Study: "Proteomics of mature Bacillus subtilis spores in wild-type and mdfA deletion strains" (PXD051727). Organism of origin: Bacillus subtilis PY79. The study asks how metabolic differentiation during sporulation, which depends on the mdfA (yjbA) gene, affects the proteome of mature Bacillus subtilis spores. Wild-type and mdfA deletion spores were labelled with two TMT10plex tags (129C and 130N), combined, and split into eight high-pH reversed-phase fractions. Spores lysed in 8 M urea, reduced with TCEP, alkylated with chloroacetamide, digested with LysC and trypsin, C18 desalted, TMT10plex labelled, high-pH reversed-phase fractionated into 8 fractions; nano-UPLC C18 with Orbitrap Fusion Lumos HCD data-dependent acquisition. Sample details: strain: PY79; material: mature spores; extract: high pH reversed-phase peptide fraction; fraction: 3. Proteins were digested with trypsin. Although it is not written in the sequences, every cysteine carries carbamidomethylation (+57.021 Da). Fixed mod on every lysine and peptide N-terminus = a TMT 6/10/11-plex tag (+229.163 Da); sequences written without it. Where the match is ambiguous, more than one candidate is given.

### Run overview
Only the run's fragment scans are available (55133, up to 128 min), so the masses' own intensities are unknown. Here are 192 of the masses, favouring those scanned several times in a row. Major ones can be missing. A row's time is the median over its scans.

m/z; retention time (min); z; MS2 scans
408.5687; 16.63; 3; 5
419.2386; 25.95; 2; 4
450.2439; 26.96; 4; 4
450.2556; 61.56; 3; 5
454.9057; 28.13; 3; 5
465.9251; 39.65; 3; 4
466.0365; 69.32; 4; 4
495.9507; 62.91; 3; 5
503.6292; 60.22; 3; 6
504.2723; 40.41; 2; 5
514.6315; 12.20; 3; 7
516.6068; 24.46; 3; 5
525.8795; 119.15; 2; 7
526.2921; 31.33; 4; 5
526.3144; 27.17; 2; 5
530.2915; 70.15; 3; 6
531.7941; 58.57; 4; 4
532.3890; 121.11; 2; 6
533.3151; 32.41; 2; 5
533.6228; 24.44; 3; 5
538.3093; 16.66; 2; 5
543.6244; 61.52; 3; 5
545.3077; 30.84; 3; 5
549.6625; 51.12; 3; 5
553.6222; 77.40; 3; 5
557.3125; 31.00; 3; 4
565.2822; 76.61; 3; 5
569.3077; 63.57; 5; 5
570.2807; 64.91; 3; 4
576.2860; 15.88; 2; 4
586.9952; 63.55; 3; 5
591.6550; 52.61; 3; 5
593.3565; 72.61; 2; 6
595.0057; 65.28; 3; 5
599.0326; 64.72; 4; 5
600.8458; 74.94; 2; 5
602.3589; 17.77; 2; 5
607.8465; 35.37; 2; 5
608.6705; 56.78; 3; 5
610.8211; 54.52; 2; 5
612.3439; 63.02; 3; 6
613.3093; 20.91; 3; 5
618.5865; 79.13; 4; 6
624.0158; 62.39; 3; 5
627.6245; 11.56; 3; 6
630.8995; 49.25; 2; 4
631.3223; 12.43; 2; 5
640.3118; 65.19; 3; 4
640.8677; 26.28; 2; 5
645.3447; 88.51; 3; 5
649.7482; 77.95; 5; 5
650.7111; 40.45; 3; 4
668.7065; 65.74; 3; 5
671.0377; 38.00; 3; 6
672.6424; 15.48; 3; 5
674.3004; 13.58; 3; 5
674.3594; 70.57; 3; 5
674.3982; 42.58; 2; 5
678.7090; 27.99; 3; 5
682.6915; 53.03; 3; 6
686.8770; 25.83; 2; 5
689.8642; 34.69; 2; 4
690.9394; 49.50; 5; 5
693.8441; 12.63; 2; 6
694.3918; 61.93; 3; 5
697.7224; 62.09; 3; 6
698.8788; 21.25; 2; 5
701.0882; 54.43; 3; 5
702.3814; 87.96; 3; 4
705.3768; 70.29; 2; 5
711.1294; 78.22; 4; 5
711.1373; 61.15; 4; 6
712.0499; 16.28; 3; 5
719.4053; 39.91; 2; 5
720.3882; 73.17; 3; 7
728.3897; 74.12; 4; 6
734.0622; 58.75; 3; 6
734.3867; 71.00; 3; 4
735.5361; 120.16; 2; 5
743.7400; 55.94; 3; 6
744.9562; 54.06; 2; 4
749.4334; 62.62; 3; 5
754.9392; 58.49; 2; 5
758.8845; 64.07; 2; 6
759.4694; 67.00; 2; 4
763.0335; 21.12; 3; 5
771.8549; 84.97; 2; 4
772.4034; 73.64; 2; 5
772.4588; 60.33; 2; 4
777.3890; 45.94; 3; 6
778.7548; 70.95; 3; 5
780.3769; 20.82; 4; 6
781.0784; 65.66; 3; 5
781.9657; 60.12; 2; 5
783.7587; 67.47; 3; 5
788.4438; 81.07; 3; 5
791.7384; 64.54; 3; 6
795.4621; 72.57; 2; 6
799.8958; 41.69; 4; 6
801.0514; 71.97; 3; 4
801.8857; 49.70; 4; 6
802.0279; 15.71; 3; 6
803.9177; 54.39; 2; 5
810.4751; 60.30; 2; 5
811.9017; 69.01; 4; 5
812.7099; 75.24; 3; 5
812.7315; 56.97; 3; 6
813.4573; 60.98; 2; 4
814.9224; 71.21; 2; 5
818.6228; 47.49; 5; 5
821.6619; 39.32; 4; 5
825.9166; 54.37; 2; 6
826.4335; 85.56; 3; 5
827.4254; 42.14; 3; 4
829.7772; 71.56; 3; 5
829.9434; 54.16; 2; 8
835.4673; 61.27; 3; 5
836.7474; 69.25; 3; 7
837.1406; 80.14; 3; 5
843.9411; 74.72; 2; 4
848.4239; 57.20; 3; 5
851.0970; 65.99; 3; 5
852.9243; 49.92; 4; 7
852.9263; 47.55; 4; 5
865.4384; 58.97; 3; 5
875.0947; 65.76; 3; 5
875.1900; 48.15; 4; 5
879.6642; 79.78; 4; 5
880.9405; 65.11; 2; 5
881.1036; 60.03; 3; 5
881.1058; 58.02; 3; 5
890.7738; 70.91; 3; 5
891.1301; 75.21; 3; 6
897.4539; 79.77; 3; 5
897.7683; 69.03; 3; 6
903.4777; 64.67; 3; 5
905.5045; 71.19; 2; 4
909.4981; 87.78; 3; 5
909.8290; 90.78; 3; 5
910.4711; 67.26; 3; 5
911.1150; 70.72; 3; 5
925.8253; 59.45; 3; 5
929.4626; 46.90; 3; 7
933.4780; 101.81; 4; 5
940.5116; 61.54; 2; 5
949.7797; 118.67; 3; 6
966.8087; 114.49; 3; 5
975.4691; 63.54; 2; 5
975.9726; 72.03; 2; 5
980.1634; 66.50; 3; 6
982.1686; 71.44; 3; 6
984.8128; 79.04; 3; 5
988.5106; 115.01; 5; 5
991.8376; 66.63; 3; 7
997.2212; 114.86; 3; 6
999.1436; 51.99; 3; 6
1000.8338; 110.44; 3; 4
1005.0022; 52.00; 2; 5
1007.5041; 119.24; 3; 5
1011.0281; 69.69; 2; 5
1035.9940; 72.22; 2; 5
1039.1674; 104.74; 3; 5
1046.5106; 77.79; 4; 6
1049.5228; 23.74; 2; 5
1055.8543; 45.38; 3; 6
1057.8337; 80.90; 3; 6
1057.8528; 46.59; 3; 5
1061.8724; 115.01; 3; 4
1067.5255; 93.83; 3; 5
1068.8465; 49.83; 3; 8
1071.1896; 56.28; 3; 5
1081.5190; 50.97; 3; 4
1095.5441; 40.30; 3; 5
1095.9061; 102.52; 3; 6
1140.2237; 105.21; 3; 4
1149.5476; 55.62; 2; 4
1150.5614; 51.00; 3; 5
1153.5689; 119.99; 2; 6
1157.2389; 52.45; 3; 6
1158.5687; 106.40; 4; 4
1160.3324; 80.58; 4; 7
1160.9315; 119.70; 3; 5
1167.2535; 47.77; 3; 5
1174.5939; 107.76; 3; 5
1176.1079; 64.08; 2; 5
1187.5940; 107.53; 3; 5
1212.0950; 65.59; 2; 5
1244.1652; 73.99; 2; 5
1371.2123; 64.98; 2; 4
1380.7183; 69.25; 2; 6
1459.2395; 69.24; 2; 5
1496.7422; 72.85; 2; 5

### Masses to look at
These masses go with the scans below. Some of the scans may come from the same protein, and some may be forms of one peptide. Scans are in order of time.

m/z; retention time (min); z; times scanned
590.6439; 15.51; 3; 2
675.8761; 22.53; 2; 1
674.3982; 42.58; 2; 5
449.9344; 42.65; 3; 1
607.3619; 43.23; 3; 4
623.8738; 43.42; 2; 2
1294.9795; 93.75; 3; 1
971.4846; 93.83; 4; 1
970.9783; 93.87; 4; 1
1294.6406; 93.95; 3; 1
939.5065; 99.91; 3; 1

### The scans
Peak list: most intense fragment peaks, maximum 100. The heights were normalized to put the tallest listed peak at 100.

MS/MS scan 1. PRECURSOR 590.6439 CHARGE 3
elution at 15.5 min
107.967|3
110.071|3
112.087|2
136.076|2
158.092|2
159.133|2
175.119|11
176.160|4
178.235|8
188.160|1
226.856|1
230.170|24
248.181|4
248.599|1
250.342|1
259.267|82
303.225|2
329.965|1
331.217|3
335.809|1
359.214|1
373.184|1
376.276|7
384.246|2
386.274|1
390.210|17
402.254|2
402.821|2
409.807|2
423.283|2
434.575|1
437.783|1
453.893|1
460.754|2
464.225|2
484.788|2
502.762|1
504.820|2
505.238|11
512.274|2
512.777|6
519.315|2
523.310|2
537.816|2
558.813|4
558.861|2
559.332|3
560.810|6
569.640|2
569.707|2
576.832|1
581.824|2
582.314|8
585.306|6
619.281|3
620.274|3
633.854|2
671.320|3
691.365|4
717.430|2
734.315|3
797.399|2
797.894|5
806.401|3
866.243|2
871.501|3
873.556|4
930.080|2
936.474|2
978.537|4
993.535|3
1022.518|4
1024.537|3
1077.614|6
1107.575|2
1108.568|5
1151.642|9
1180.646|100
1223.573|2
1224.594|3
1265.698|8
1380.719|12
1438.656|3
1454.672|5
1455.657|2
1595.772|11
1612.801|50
Marked peaks: 175.119 y1, 390.210 y3, 505.238 y4, 619.281 y5, 734.315 y6, 331.217 b1, 402.254 b2, 873.556 b4, 1151.642 b6, 1265.698 b7, 1380.719 b8, 158.092 y1-17, 373.184 y3-17, 384.246 b2-18, 303.225 a1, 112.087 immonium R-17, 136.076 immonium Y, 230.170 cleaved tag
Proposed sequence: TANKYN(+0.98)NDTNR (highly likely, 85%); else TANKYNN(+0.98)DTNR (less likely, 10%)
Too few site-determining ions to place the modification firmly.
Source protein: Uncharacterized protein YydD (yydD, Q45598)

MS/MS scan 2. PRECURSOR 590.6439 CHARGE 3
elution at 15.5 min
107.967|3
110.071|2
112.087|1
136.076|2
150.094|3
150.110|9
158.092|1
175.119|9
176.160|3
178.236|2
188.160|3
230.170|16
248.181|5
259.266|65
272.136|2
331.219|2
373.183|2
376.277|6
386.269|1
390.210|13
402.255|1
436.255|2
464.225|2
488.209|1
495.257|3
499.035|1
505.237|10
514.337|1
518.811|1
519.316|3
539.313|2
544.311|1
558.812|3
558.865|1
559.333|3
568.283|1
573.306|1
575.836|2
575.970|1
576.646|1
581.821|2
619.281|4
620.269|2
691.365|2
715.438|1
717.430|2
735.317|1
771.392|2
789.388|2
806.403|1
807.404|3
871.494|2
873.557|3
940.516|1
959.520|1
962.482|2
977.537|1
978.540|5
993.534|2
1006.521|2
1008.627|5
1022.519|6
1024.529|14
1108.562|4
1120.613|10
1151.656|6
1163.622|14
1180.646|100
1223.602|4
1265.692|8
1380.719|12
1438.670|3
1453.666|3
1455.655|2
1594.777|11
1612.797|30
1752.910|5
Same precursor as scan 1 and at about the same time. A modification may sit on another residue here, which would move the fragments between the two sites. Recurring here: scan 1's b1, b2, b4, b7, b8, y1, y3 and y4.
Marked peaks: 175.119 y1, 390.210 y3, 505.237 y4, 620.269 y5, 331.219 b1, 402.255 b2, 873.557 b4, 518.811 b5^2, 575.836 b6^2, 1265.692 b7, 1380.719 b8, 158.092 y1-17, 272.136 y2-17, 373.183 y3-17, 488.209 y4-17, 112.087 immonium R-17, 136.076 immonium Y, 230.170 cleaved tag
Proposed sequence: TANKYNN(+0.98)DTNR (more likely than not, 70%); else TANKYN(+0.98)NDTNR (less likely, 30%)
Too few site-determining ions to place the modification firmly.
Source protein: Uncharacterized protein YydD (yydD, Q45598)

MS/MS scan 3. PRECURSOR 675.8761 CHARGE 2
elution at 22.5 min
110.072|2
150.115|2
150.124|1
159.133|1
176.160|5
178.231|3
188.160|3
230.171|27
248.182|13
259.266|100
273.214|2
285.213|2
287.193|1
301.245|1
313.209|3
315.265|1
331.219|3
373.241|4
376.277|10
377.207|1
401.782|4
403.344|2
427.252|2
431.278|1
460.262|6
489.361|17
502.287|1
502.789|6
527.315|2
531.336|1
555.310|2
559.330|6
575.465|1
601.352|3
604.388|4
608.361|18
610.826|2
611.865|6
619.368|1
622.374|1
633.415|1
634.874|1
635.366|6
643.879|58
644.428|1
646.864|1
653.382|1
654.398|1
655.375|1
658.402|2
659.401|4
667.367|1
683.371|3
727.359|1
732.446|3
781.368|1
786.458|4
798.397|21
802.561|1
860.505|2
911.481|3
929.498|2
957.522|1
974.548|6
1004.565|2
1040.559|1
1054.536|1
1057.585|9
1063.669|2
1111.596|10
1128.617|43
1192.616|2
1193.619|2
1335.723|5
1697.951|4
Marked peaks: 376.277 y1, 489.361 y2, 604.388 y3, 732.446 y4, 860.505 y5, 974.548 y6, 377.207 b1, 957.522 y6-17, 427.252 b2-64, 555.310 b3-64, 683.371 b4-64, 798.397 b5-64, 911.481 b6-64, 643.879 precursor-64^2, 667.367 precursor-17^2, 230.171 cleaved tag
Proposed sequence: M(+15.99)NQQDIK (highly likely, 90%)
Source protein: General stress protein 26 (ydaG, P80238)

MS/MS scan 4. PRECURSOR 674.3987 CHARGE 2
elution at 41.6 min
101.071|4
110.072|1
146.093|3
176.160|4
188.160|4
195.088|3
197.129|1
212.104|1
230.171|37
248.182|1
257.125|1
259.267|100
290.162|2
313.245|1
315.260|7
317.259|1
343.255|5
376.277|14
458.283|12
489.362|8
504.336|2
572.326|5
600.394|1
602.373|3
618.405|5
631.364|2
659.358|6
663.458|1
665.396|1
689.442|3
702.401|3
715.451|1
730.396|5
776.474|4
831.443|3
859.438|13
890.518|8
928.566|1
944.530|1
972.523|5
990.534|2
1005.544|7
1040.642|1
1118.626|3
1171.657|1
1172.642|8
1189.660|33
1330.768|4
Marked peaks: 376.277 y1, 489.362 y2, 618.405 y3, 689.442 y4, 776.474 y5, 890.518 y6, 1005.544 y7, 343.255 b1, 458.283 b2, 572.326 b3, 659.358 b4, 730.396 b5, 859.438 b6, 972.523 b7, 600.394 y3-18, 315.260 a1, 631.364 a4, 702.401 a5, 831.443 a6, 944.530 a7, 665.396 precursor-18^2, 230.171 cleaved tag
Proposed sequence: IN(+0.98)NSAELK (almost certain, 99%)
Source protein: General stress protein 26 (ydaG, P80238)

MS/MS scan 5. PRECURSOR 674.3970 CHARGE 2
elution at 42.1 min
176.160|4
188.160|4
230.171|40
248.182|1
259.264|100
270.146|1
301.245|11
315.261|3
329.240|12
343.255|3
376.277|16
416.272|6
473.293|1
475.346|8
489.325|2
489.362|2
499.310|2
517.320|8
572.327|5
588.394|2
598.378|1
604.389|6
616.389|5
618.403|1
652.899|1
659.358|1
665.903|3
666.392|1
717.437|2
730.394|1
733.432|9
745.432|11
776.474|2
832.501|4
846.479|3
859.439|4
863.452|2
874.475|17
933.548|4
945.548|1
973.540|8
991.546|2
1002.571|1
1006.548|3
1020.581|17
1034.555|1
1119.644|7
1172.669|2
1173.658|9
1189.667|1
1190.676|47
The same precursor as scan 4 and at about the same time. A modification may sit on another residue here, which would move the fragments between the two sites. Shared peaks include that scan's b3, b4, b5, b6, y1, y2, y3 and y5.
Marked peaks: 376.277 y1, 489.362 y2, 618.403 y3, 776.474 y5, 343.255 b1, 572.327 b3, 659.358 b4, 730.394 b5, 859.439 b6, 874.475 y6-17, 315.261 a1, 230.171 cleaved tag
Proposed sequence: INN(+0.98)SAELK (about even, 50%); else IN(+0.98)NSAELK (less likely, 35%); else none of these (less likely, 15%)
Too few site-determining ions to place the modification firmly.
Source protein: General stress protein 26 (ydaG, P80238)

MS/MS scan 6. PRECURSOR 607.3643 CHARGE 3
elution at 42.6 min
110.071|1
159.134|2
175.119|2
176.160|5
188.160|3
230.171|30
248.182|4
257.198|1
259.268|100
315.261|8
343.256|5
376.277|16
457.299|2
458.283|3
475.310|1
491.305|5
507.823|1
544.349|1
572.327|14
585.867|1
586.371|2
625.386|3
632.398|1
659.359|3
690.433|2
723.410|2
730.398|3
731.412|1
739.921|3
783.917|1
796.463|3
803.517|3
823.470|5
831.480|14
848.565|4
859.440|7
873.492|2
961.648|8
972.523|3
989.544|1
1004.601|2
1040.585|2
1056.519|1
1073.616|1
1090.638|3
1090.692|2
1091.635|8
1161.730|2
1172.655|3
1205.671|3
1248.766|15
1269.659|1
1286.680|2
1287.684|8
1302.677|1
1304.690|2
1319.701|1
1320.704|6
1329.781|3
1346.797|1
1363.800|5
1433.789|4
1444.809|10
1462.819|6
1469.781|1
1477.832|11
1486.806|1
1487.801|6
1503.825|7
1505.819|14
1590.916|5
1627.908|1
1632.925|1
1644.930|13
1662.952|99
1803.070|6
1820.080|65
Compared with scan 4, the neutral mass is about 472.29 Da heavier. The peaks in common include that scan's b1, b3, b4, b5, b6, b7 and y1. Shifted by that mass: scan 4's y2 to 961.648 (y4 here), y3 to 1090.692 (y5 here), y4 to 1161.730 (y6 here), y5 to 1248.766 (y7 here), y7 to 1477.832 (y9 here).
Marked peaks: 376.277 y1, 491.305 y2, 848.565 y3, 961.648 y4, 1090.692 y5, 1161.730 y6, 1248.766 y7, 1363.800 y8, 1477.832 y9, 343.256 b1, 457.299 b2, 572.327 b3, 659.359 b4, 730.398 b5, 859.440 b6, 972.523 b7, 1329.781 b8, 1444.809 b9, 315.261 a1, 1820.080 precursor, 230.171 cleaved tag
Proposed sequence: INN(+0.98)SAELKDK (highly likely, 90%); else IN(+0.98)NSAELKDK (less likely, 10%)
Too few site-determining ions to place the modification firmly.
Source protein: General stress protein 26 (ydaG, P80238)

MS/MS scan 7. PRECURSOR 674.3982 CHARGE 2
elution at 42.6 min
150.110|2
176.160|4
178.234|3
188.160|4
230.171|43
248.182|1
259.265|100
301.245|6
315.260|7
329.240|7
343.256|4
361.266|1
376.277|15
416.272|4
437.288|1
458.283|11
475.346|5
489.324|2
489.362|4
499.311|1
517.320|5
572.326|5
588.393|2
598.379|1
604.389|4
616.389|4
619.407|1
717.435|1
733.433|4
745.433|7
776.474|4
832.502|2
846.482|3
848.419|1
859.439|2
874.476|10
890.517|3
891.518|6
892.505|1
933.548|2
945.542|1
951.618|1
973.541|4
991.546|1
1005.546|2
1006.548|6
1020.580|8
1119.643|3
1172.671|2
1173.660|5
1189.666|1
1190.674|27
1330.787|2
Same precursor as scan 4. The peaks in common include scan 4's b2, b3, b6, y1, y2, y5, y6 and y7.
Marked peaks: 376.277 y1, 489.362 y2, 776.474 y5, 890.517 y6, 1005.546 y7, 343.256 b1, 458.283 b2, 572.326 b3, 859.439 b6, 315.260 a1, 230.171 cleaved tag
Proposed sequence: IN(+0.98)NSAELK (almost certain, 99%)
Source protein: General stress protein 26 (ydaG, P80238)

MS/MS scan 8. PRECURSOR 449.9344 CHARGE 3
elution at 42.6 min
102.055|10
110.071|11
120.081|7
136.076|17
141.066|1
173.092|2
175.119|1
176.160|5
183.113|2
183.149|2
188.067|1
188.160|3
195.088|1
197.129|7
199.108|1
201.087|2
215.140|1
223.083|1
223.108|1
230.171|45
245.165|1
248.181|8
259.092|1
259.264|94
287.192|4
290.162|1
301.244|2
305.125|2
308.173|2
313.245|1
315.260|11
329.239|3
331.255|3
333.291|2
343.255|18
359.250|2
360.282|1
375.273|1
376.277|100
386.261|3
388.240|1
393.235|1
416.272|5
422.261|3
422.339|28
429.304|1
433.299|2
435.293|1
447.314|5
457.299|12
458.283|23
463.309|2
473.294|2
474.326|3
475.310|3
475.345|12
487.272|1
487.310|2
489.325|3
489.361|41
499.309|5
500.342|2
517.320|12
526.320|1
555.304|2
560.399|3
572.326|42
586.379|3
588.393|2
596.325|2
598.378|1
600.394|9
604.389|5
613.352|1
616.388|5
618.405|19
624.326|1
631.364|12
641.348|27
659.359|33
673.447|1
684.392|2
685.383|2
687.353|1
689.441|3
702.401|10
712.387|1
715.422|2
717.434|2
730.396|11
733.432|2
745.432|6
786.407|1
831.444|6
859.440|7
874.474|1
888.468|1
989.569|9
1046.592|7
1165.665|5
Same neutral mass as scan 7, in a different charge state and at about the same time. Recurring here: that scan's b1, b2, b3, b6, y1 and y2.
Marked peaks: 376.277 y1, 489.361 y2, 618.405 y3, 689.441 y4, 343.255 b1, 458.283 b2, 572.326 b3, 659.359 b4, 730.396 b5, 859.440 b6, 359.250 y1-17, 600.394 y3-18, 555.304 b3-17, 641.348 b4-18, 712.387 b5-18, 315.260 a1, 631.364 a4, 702.401 a5, 831.444 a6, 173.092 int(AE-28), 201.087 int(AE), 102.055 immonium E, 230.171 cleaved tag
Proposed sequence: IN(+0.98)NSAELK (about even, 55%); else INN(+0.98)SAELK (about even, 45%)
Too few site-determining ions to place the modification firmly.
Source protein: General stress protein 26 (ydaG, P80238)

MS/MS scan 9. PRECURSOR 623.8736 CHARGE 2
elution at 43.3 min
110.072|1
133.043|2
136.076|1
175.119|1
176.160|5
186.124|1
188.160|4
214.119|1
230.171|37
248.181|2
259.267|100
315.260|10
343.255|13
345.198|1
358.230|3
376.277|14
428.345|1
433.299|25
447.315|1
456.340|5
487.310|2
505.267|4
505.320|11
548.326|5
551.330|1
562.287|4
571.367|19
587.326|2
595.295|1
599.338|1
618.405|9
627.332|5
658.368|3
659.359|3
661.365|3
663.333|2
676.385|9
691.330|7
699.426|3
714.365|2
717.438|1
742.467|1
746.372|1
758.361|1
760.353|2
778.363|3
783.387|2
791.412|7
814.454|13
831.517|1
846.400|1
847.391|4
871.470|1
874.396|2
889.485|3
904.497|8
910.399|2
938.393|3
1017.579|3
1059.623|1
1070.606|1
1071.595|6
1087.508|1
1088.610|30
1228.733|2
Marked peaks: 376.277 y1, 433.299 y2, 548.326 y3, 676.385 y4, 791.412 y5, 904.497 y6, 343.255 b1, 456.340 b2, 571.367 b3, 699.426 b4, 814.454 b5, 871.470 b6, 658.368 y4-18, 659.359 y4-17, 315.260 a1, 428.345 a2, 230.171 cleaved tag
Proposed sequence: LLDQDGK (almost certain, 99%)
Source protein: ATP phosphoribosyltransferase regulatory subunit (hisZ, O34459)

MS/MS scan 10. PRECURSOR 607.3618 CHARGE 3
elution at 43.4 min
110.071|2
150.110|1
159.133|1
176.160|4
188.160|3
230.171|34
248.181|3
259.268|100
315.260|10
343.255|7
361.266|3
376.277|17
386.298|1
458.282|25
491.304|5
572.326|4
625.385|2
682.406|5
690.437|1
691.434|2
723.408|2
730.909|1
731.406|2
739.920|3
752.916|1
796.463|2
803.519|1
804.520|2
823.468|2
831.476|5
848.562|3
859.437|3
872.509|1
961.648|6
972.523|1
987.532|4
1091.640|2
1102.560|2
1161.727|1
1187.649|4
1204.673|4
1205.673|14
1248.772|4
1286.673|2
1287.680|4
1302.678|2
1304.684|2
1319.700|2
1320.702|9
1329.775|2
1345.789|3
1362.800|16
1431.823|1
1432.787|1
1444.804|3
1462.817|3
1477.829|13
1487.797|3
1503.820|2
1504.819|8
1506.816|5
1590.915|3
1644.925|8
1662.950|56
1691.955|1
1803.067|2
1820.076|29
Same precursor as scan 6. A modification may sit on another residue here, which would move the fragments between the two sites. Recurring here: that scan's b8, b9, y1, y2, y3, y4, y6 and y9.
Marked peaks: 376.277 y1, 491.304 y2, 848.562 y3, 961.648 y4, 1161.727 y6, 1362.800 y8, 1477.829 y9, 343.255 b1, 458.282 b2, 572.326 b3, 859.437 b6, 972.523 b7, 1329.775 b8, 1444.804 b9, 730.909 y9-17^2, 315.260 a1, 1820.076 precursor, 230.171 cleaved tag
Proposed sequence: IN(+0.98)NSAELKDK (almost certain, 98%)
Source protein: General stress protein 26 (ydaG, P80238)

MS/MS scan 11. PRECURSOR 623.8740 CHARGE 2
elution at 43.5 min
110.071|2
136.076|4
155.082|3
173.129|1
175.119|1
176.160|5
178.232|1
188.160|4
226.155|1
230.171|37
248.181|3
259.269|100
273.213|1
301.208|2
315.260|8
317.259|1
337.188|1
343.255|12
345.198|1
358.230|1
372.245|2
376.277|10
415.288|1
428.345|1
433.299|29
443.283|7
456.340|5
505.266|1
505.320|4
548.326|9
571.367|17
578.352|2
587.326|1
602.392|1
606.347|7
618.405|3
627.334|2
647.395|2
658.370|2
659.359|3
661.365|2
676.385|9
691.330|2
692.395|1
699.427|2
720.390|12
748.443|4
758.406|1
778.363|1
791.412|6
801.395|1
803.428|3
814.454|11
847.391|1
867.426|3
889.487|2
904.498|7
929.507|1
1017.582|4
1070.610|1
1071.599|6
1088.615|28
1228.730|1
The same precursor as scan 9 and at about the same time. Shared peaks include scan 9's b4, b5, y1, y2, y3, y4, y5 and y6.
Marked peaks: 376.277 y1, 433.299 y2, 548.326 y3, 676.385 y4, 791.412 y5, 904.498 y6, 343.255 b1, 456.340 b2, 571.367 b3, 699.427 b4, 814.454 b5, 415.288 y2-18, 658.370 y4-18, 659.359 y4-17, 315.260 a1, 428.345 a2, 230.171 cleaved tag
Proposed sequence: LLDQDGK (almost certain, 99%)
Source protein: ATP phosphoribosyltransferase regulatory subunit (hisZ, O34459)
Likely also present: AAAYNM(+15.99)PGVTVDGK, 3+, precursor 623.34. Ions: 372.245 b2, 443.283 b3, 606.347 b4, 647.395 y4, 720.390 b5, 748.443 y5, 867.426 b6

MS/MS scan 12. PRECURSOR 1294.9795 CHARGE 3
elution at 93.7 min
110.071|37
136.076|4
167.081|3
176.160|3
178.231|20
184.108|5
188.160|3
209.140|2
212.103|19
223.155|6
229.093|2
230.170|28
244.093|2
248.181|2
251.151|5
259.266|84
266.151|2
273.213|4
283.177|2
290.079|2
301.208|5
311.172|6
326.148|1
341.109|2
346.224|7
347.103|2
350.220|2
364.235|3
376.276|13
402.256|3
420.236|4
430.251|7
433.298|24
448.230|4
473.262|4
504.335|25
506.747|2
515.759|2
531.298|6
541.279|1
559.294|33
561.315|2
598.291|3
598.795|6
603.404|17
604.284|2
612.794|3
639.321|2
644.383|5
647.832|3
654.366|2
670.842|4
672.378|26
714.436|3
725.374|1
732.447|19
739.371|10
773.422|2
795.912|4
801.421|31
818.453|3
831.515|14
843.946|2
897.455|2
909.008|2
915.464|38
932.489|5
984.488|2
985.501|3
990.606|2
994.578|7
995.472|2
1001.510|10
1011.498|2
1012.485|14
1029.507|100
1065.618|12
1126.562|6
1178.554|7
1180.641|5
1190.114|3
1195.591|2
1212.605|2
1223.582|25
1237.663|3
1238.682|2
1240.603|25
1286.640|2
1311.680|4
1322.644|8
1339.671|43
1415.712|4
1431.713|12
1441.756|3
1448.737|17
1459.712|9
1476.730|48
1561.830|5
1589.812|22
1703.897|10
Marked peaks: 376.276 y1, 433.298 y2, 504.335 y3, 603.404 y4, 732.447 y5, 831.515 y6, 994.578 y7, 1065.618 y8, 1180.641 y9, 1237.663 y10, 1441.756 y12, 301.208 b1, 430.251 b2, 559.294 b3, 672.378 b4, 801.421 b5, 915.464 b6, 1029.507 b7, 1126.562 b8, 1240.603 b9, 1339.671 b10, 1476.730 b11, 1589.812 b12, 1322.644 b21^2, 714.436 y5-18, 541.279 b3-18, 654.366 b4-18, 897.455 b6-18, 1011.498 b7-18, 1012.485 b7-17, 1223.582 b9-17, 1459.712 b11-17, 273.213 a1, 402.256 a2, 531.298 a3, 644.383 a4, 773.422 a5, 1001.510 a7, 1212.605 a9, 1311.680 a10, 1448.737 a11, 1561.830 a12, 184.108 int(NP-28), 212.103 int(NP), 223.155 int(HI-28), 229.093 int(NN), 244.093 int(EN), 251.151 int(HI), 290.079 int(CE), 311.172 int(PNV), 326.148 int(NNP), 347.103 int(CEG), 350.220 int(VHI), 364.235 int(HIL), 448.230 int(PNVH), 561.315 int(PNVHI), 110.071 immonium H, 136.076 immonium Y, 230.170 cleaved tag
Proposed sequence: AEEIENNPNVHILLGYDCEGFGDAYVEVAGK isolated at M+2 (almost certain, 99%)
Source protein: General stress protein 26 (ydaG, P80238)

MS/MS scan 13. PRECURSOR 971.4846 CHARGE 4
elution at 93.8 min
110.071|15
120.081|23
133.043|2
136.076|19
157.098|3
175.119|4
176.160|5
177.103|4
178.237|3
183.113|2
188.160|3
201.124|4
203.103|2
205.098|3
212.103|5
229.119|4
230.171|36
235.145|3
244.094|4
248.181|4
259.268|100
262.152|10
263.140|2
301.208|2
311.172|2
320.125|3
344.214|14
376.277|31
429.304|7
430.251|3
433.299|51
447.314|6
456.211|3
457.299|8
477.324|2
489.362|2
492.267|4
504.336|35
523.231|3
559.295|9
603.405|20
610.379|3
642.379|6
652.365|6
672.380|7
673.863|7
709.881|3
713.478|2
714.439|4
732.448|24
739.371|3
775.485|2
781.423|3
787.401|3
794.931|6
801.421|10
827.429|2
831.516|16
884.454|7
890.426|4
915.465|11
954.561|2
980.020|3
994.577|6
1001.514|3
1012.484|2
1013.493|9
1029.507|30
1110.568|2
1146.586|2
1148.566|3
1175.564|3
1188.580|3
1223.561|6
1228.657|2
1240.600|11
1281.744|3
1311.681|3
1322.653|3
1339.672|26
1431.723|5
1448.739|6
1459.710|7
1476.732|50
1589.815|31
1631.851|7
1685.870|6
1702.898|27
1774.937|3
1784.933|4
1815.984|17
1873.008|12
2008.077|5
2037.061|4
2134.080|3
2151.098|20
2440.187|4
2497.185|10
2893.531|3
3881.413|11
Marked peaks: 376.277 y1, 433.299 y2, 504.336 y3, 603.405 y4, 732.448 y5, 831.516 y6, 994.577 y7, 301.208 b1, 430.251 b2, 559.295 b3, 672.380 b4, 801.421 b5, 915.465 b6, 1029.507 b7, 1240.600 b9, 1339.672 b10, 1476.732 b11, 1589.815 b12, 1702.898 b13, 1815.984 b14, 1873.008 b15, 2151.098 b17, 2440.187 b19, 2497.185 b20, 714.439 y5-18, 1012.484 b7-17, 1459.710 b11-17, 1685.870 b13-17, 2134.080 b17-17, 1001.514 a7, 1311.681 a10, 1448.739 a11, 177.103 int(GF-28), 201.124 int(VE-28), 205.098 int(GF), 212.103 int(NP), 229.119 int(VE), 235.145 int(YV-28), 244.094 int(EN), 263.140 int(YV), 311.172 int(PNV), 320.125 int(FGD), 477.324 int(HILL), 110.071 immonium H, 120.081 immonium F, 133.043 immonium C(cam), 136.076 immonium Y, 230.171 cleaved tag, 1013.493 b7-17+i
Proposed sequence: AEEIENNPNVHILLGYDCEGFGDAYVEVAGK isolated at M+2 (almost certain, 99%)
Source protein: General stress protein 26 (ydaG, P80238)

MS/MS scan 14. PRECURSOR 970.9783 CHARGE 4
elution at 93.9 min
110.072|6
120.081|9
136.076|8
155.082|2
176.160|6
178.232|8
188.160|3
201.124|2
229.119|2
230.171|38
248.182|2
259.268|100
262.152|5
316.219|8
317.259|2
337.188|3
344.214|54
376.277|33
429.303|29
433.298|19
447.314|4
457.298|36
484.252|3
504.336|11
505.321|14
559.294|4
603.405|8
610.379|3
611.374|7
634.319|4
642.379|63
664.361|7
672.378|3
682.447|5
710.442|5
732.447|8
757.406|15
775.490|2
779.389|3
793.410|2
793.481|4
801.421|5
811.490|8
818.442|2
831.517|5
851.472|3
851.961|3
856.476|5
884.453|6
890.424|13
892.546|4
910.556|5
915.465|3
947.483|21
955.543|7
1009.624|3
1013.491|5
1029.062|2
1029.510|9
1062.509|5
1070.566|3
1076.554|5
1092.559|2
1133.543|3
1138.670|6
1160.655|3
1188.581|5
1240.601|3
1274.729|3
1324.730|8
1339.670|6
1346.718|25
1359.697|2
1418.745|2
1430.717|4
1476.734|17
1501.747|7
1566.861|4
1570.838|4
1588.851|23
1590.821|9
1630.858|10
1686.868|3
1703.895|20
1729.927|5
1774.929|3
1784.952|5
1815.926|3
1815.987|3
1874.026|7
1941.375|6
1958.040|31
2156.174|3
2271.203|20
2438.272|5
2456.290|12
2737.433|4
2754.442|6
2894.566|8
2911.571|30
Marked peaks: 376.277 y1, 433.298 y2, 504.336 y3, 603.405 y4, 732.447 y5, 831.517 y6, 559.294 b3, 672.378 b4, 801.421 b5, 915.465 b6, 1029.510 b7, 1240.601 b9, 1339.670 b10, 1476.734 b11, 851.961 b13^2, 1815.987 b14, 110.072 immonium H, 120.081 immonium F, 136.076 immonium Y, 230.171 cleaved tag
Proposed sequence: AEEIENNPNVHILLGYDCEGFGDAYVEVAGK (highly likely, 90%)
Source protein: General stress protein 26 (ydaG, P80238)

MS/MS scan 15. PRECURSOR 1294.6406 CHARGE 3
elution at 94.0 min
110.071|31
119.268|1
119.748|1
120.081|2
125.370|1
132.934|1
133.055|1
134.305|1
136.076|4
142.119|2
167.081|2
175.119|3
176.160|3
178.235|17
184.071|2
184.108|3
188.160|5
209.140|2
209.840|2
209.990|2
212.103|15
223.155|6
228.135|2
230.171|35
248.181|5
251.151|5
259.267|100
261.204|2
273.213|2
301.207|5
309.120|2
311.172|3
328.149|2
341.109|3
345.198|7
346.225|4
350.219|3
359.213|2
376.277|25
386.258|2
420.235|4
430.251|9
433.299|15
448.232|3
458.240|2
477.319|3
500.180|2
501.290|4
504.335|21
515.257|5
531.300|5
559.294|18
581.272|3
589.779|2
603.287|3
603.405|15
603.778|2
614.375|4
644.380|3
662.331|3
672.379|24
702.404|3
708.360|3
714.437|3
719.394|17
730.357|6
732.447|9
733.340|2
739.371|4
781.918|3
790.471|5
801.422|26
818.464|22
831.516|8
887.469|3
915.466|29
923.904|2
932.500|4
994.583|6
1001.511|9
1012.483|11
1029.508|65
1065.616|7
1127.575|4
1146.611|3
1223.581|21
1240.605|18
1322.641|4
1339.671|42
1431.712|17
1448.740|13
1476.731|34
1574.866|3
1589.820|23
Marked peaks: 376.277 y1, 433.299 y2, 504.335 y3, 603.405 y4, 732.447 y5, 831.516 y6, 994.583 y7, 1065.616 y8, 301.207 b1, 430.251 b2, 559.294 b3, 672.379 b4, 801.422 b5, 915.466 b6, 1029.508 b7, 1240.605 b9, 1339.671 b10, 1476.731 b11, 1589.820 b12, 1322.641 b21^2, 714.437 y5-18, 1012.483 b7-17, 1223.581 b9-17, 730.357 b11-17^2, 273.213 a1, 531.300 a3, 644.380 a4, 887.469 a6, 1001.511 a7, 1448.740 a11, 184.108 int(NP-28), 212.103 int(NP), 223.155 int(HI-28), 228.135 int(VAG), 251.151 int(HI), 311.172 int(PNV), 350.219 int(VHI), 448.232 int(PNVH), 477.319 int(HILL), 110.071 immonium H, 120.081 immonium F, 136.076 immonium Y, 230.171 cleaved tag
Proposed sequence: AEEIENNPNVHILLGYDCEGFGDAYVEVAGK isolated at M+1 (almost certain, 99%)
Source protein: General stress protein 26 (ydaG, P80238)

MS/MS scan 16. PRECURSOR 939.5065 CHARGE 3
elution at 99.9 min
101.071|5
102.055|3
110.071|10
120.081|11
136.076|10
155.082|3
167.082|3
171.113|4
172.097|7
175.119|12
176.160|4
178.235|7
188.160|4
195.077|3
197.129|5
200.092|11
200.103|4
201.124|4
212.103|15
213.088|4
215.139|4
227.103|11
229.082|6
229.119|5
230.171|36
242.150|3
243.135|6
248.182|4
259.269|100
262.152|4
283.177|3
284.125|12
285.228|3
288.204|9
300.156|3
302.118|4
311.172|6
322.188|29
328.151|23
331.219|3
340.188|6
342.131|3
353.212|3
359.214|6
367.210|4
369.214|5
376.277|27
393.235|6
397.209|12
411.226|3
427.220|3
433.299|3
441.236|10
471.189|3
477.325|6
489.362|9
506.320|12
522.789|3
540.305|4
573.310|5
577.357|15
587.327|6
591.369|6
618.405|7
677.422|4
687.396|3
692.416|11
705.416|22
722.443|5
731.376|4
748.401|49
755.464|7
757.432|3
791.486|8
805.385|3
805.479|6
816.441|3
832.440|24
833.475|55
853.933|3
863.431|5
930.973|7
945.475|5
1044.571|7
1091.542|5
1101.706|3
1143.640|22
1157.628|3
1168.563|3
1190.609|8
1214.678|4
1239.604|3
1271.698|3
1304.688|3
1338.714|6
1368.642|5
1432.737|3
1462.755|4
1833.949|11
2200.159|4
Marked peaks: 175.119 y1, 322.188 y2, 748.401 y6, 863.431 y7, 1091.542 y9, 1190.609 y10, 1432.737 y12, 393.235 b1, 506.320 b2, 577.357 b3, 705.416 b4, 833.475 b5, 1044.571 b7, 1143.640 b8, 1214.678 b9, 1271.698 b10, 731.376 y6-17, 945.475 y8-17, 816.441 b5-17, 677.422 a4, 805.479 a5, 242.150 int(AGI), 300.156 int(GIE), 311.172 int(PNV), 427.220 int(DPTL), 101.071 immonium Q, 102.055 immonium E, 120.081 immonium F, 136.076 immonium Y, 230.171 cleaved tag
Proposed sequence: YIAQQPNVAGIEIVEVDPTLDFR (almost certain, 99%)
Source protein: Formimidoylglutamase (hutG, P42068)

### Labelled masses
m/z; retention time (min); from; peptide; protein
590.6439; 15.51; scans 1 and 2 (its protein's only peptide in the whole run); TANKYN(+0.98)NDTNR (site uncertain); yydD (rests on one peptide)
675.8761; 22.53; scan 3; M(+15.99)NQQDIK; ydaG
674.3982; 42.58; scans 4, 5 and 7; IN(+0.98)NSAELK; ydaG
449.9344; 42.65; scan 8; IN(+0.98)NSAELK (site uncertain); ydaG
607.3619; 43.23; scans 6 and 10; IN(+0.98)NSAELKDK; ydaG
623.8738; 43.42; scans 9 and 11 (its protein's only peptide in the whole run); LLDQDGK; hisZ (rests on one peptide)
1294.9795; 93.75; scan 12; AEEIENNPNVHILLGYDCEGFGDAYVEVAGK isolated at M+2; ydaG
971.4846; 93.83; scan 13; AEEIENNPNVHILLGYDCEGFGDAYVEVAGK isolated at M+2; ydaG
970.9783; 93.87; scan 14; AEEIENNPNVHILLGYDCEGFGDAYVEVAGK; ydaG
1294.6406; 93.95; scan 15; AEEIENNPNVHILLGYDCEGFGDAYVEVAGK isolated at M+1; ydaG
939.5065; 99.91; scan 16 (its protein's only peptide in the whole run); YIAQQPNVAGIEIVEVDPTLDFR; hutG (rests on one peptide)

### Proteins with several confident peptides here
- Scans 3, 4, 5, 6, 7, 8, 10, 12, 13, 14 and 15: 4 peptides of General stress protein 26 (ydaG, P80238). These scans cover residues 1-7, 55-85 and 88-97 of its 140 residues.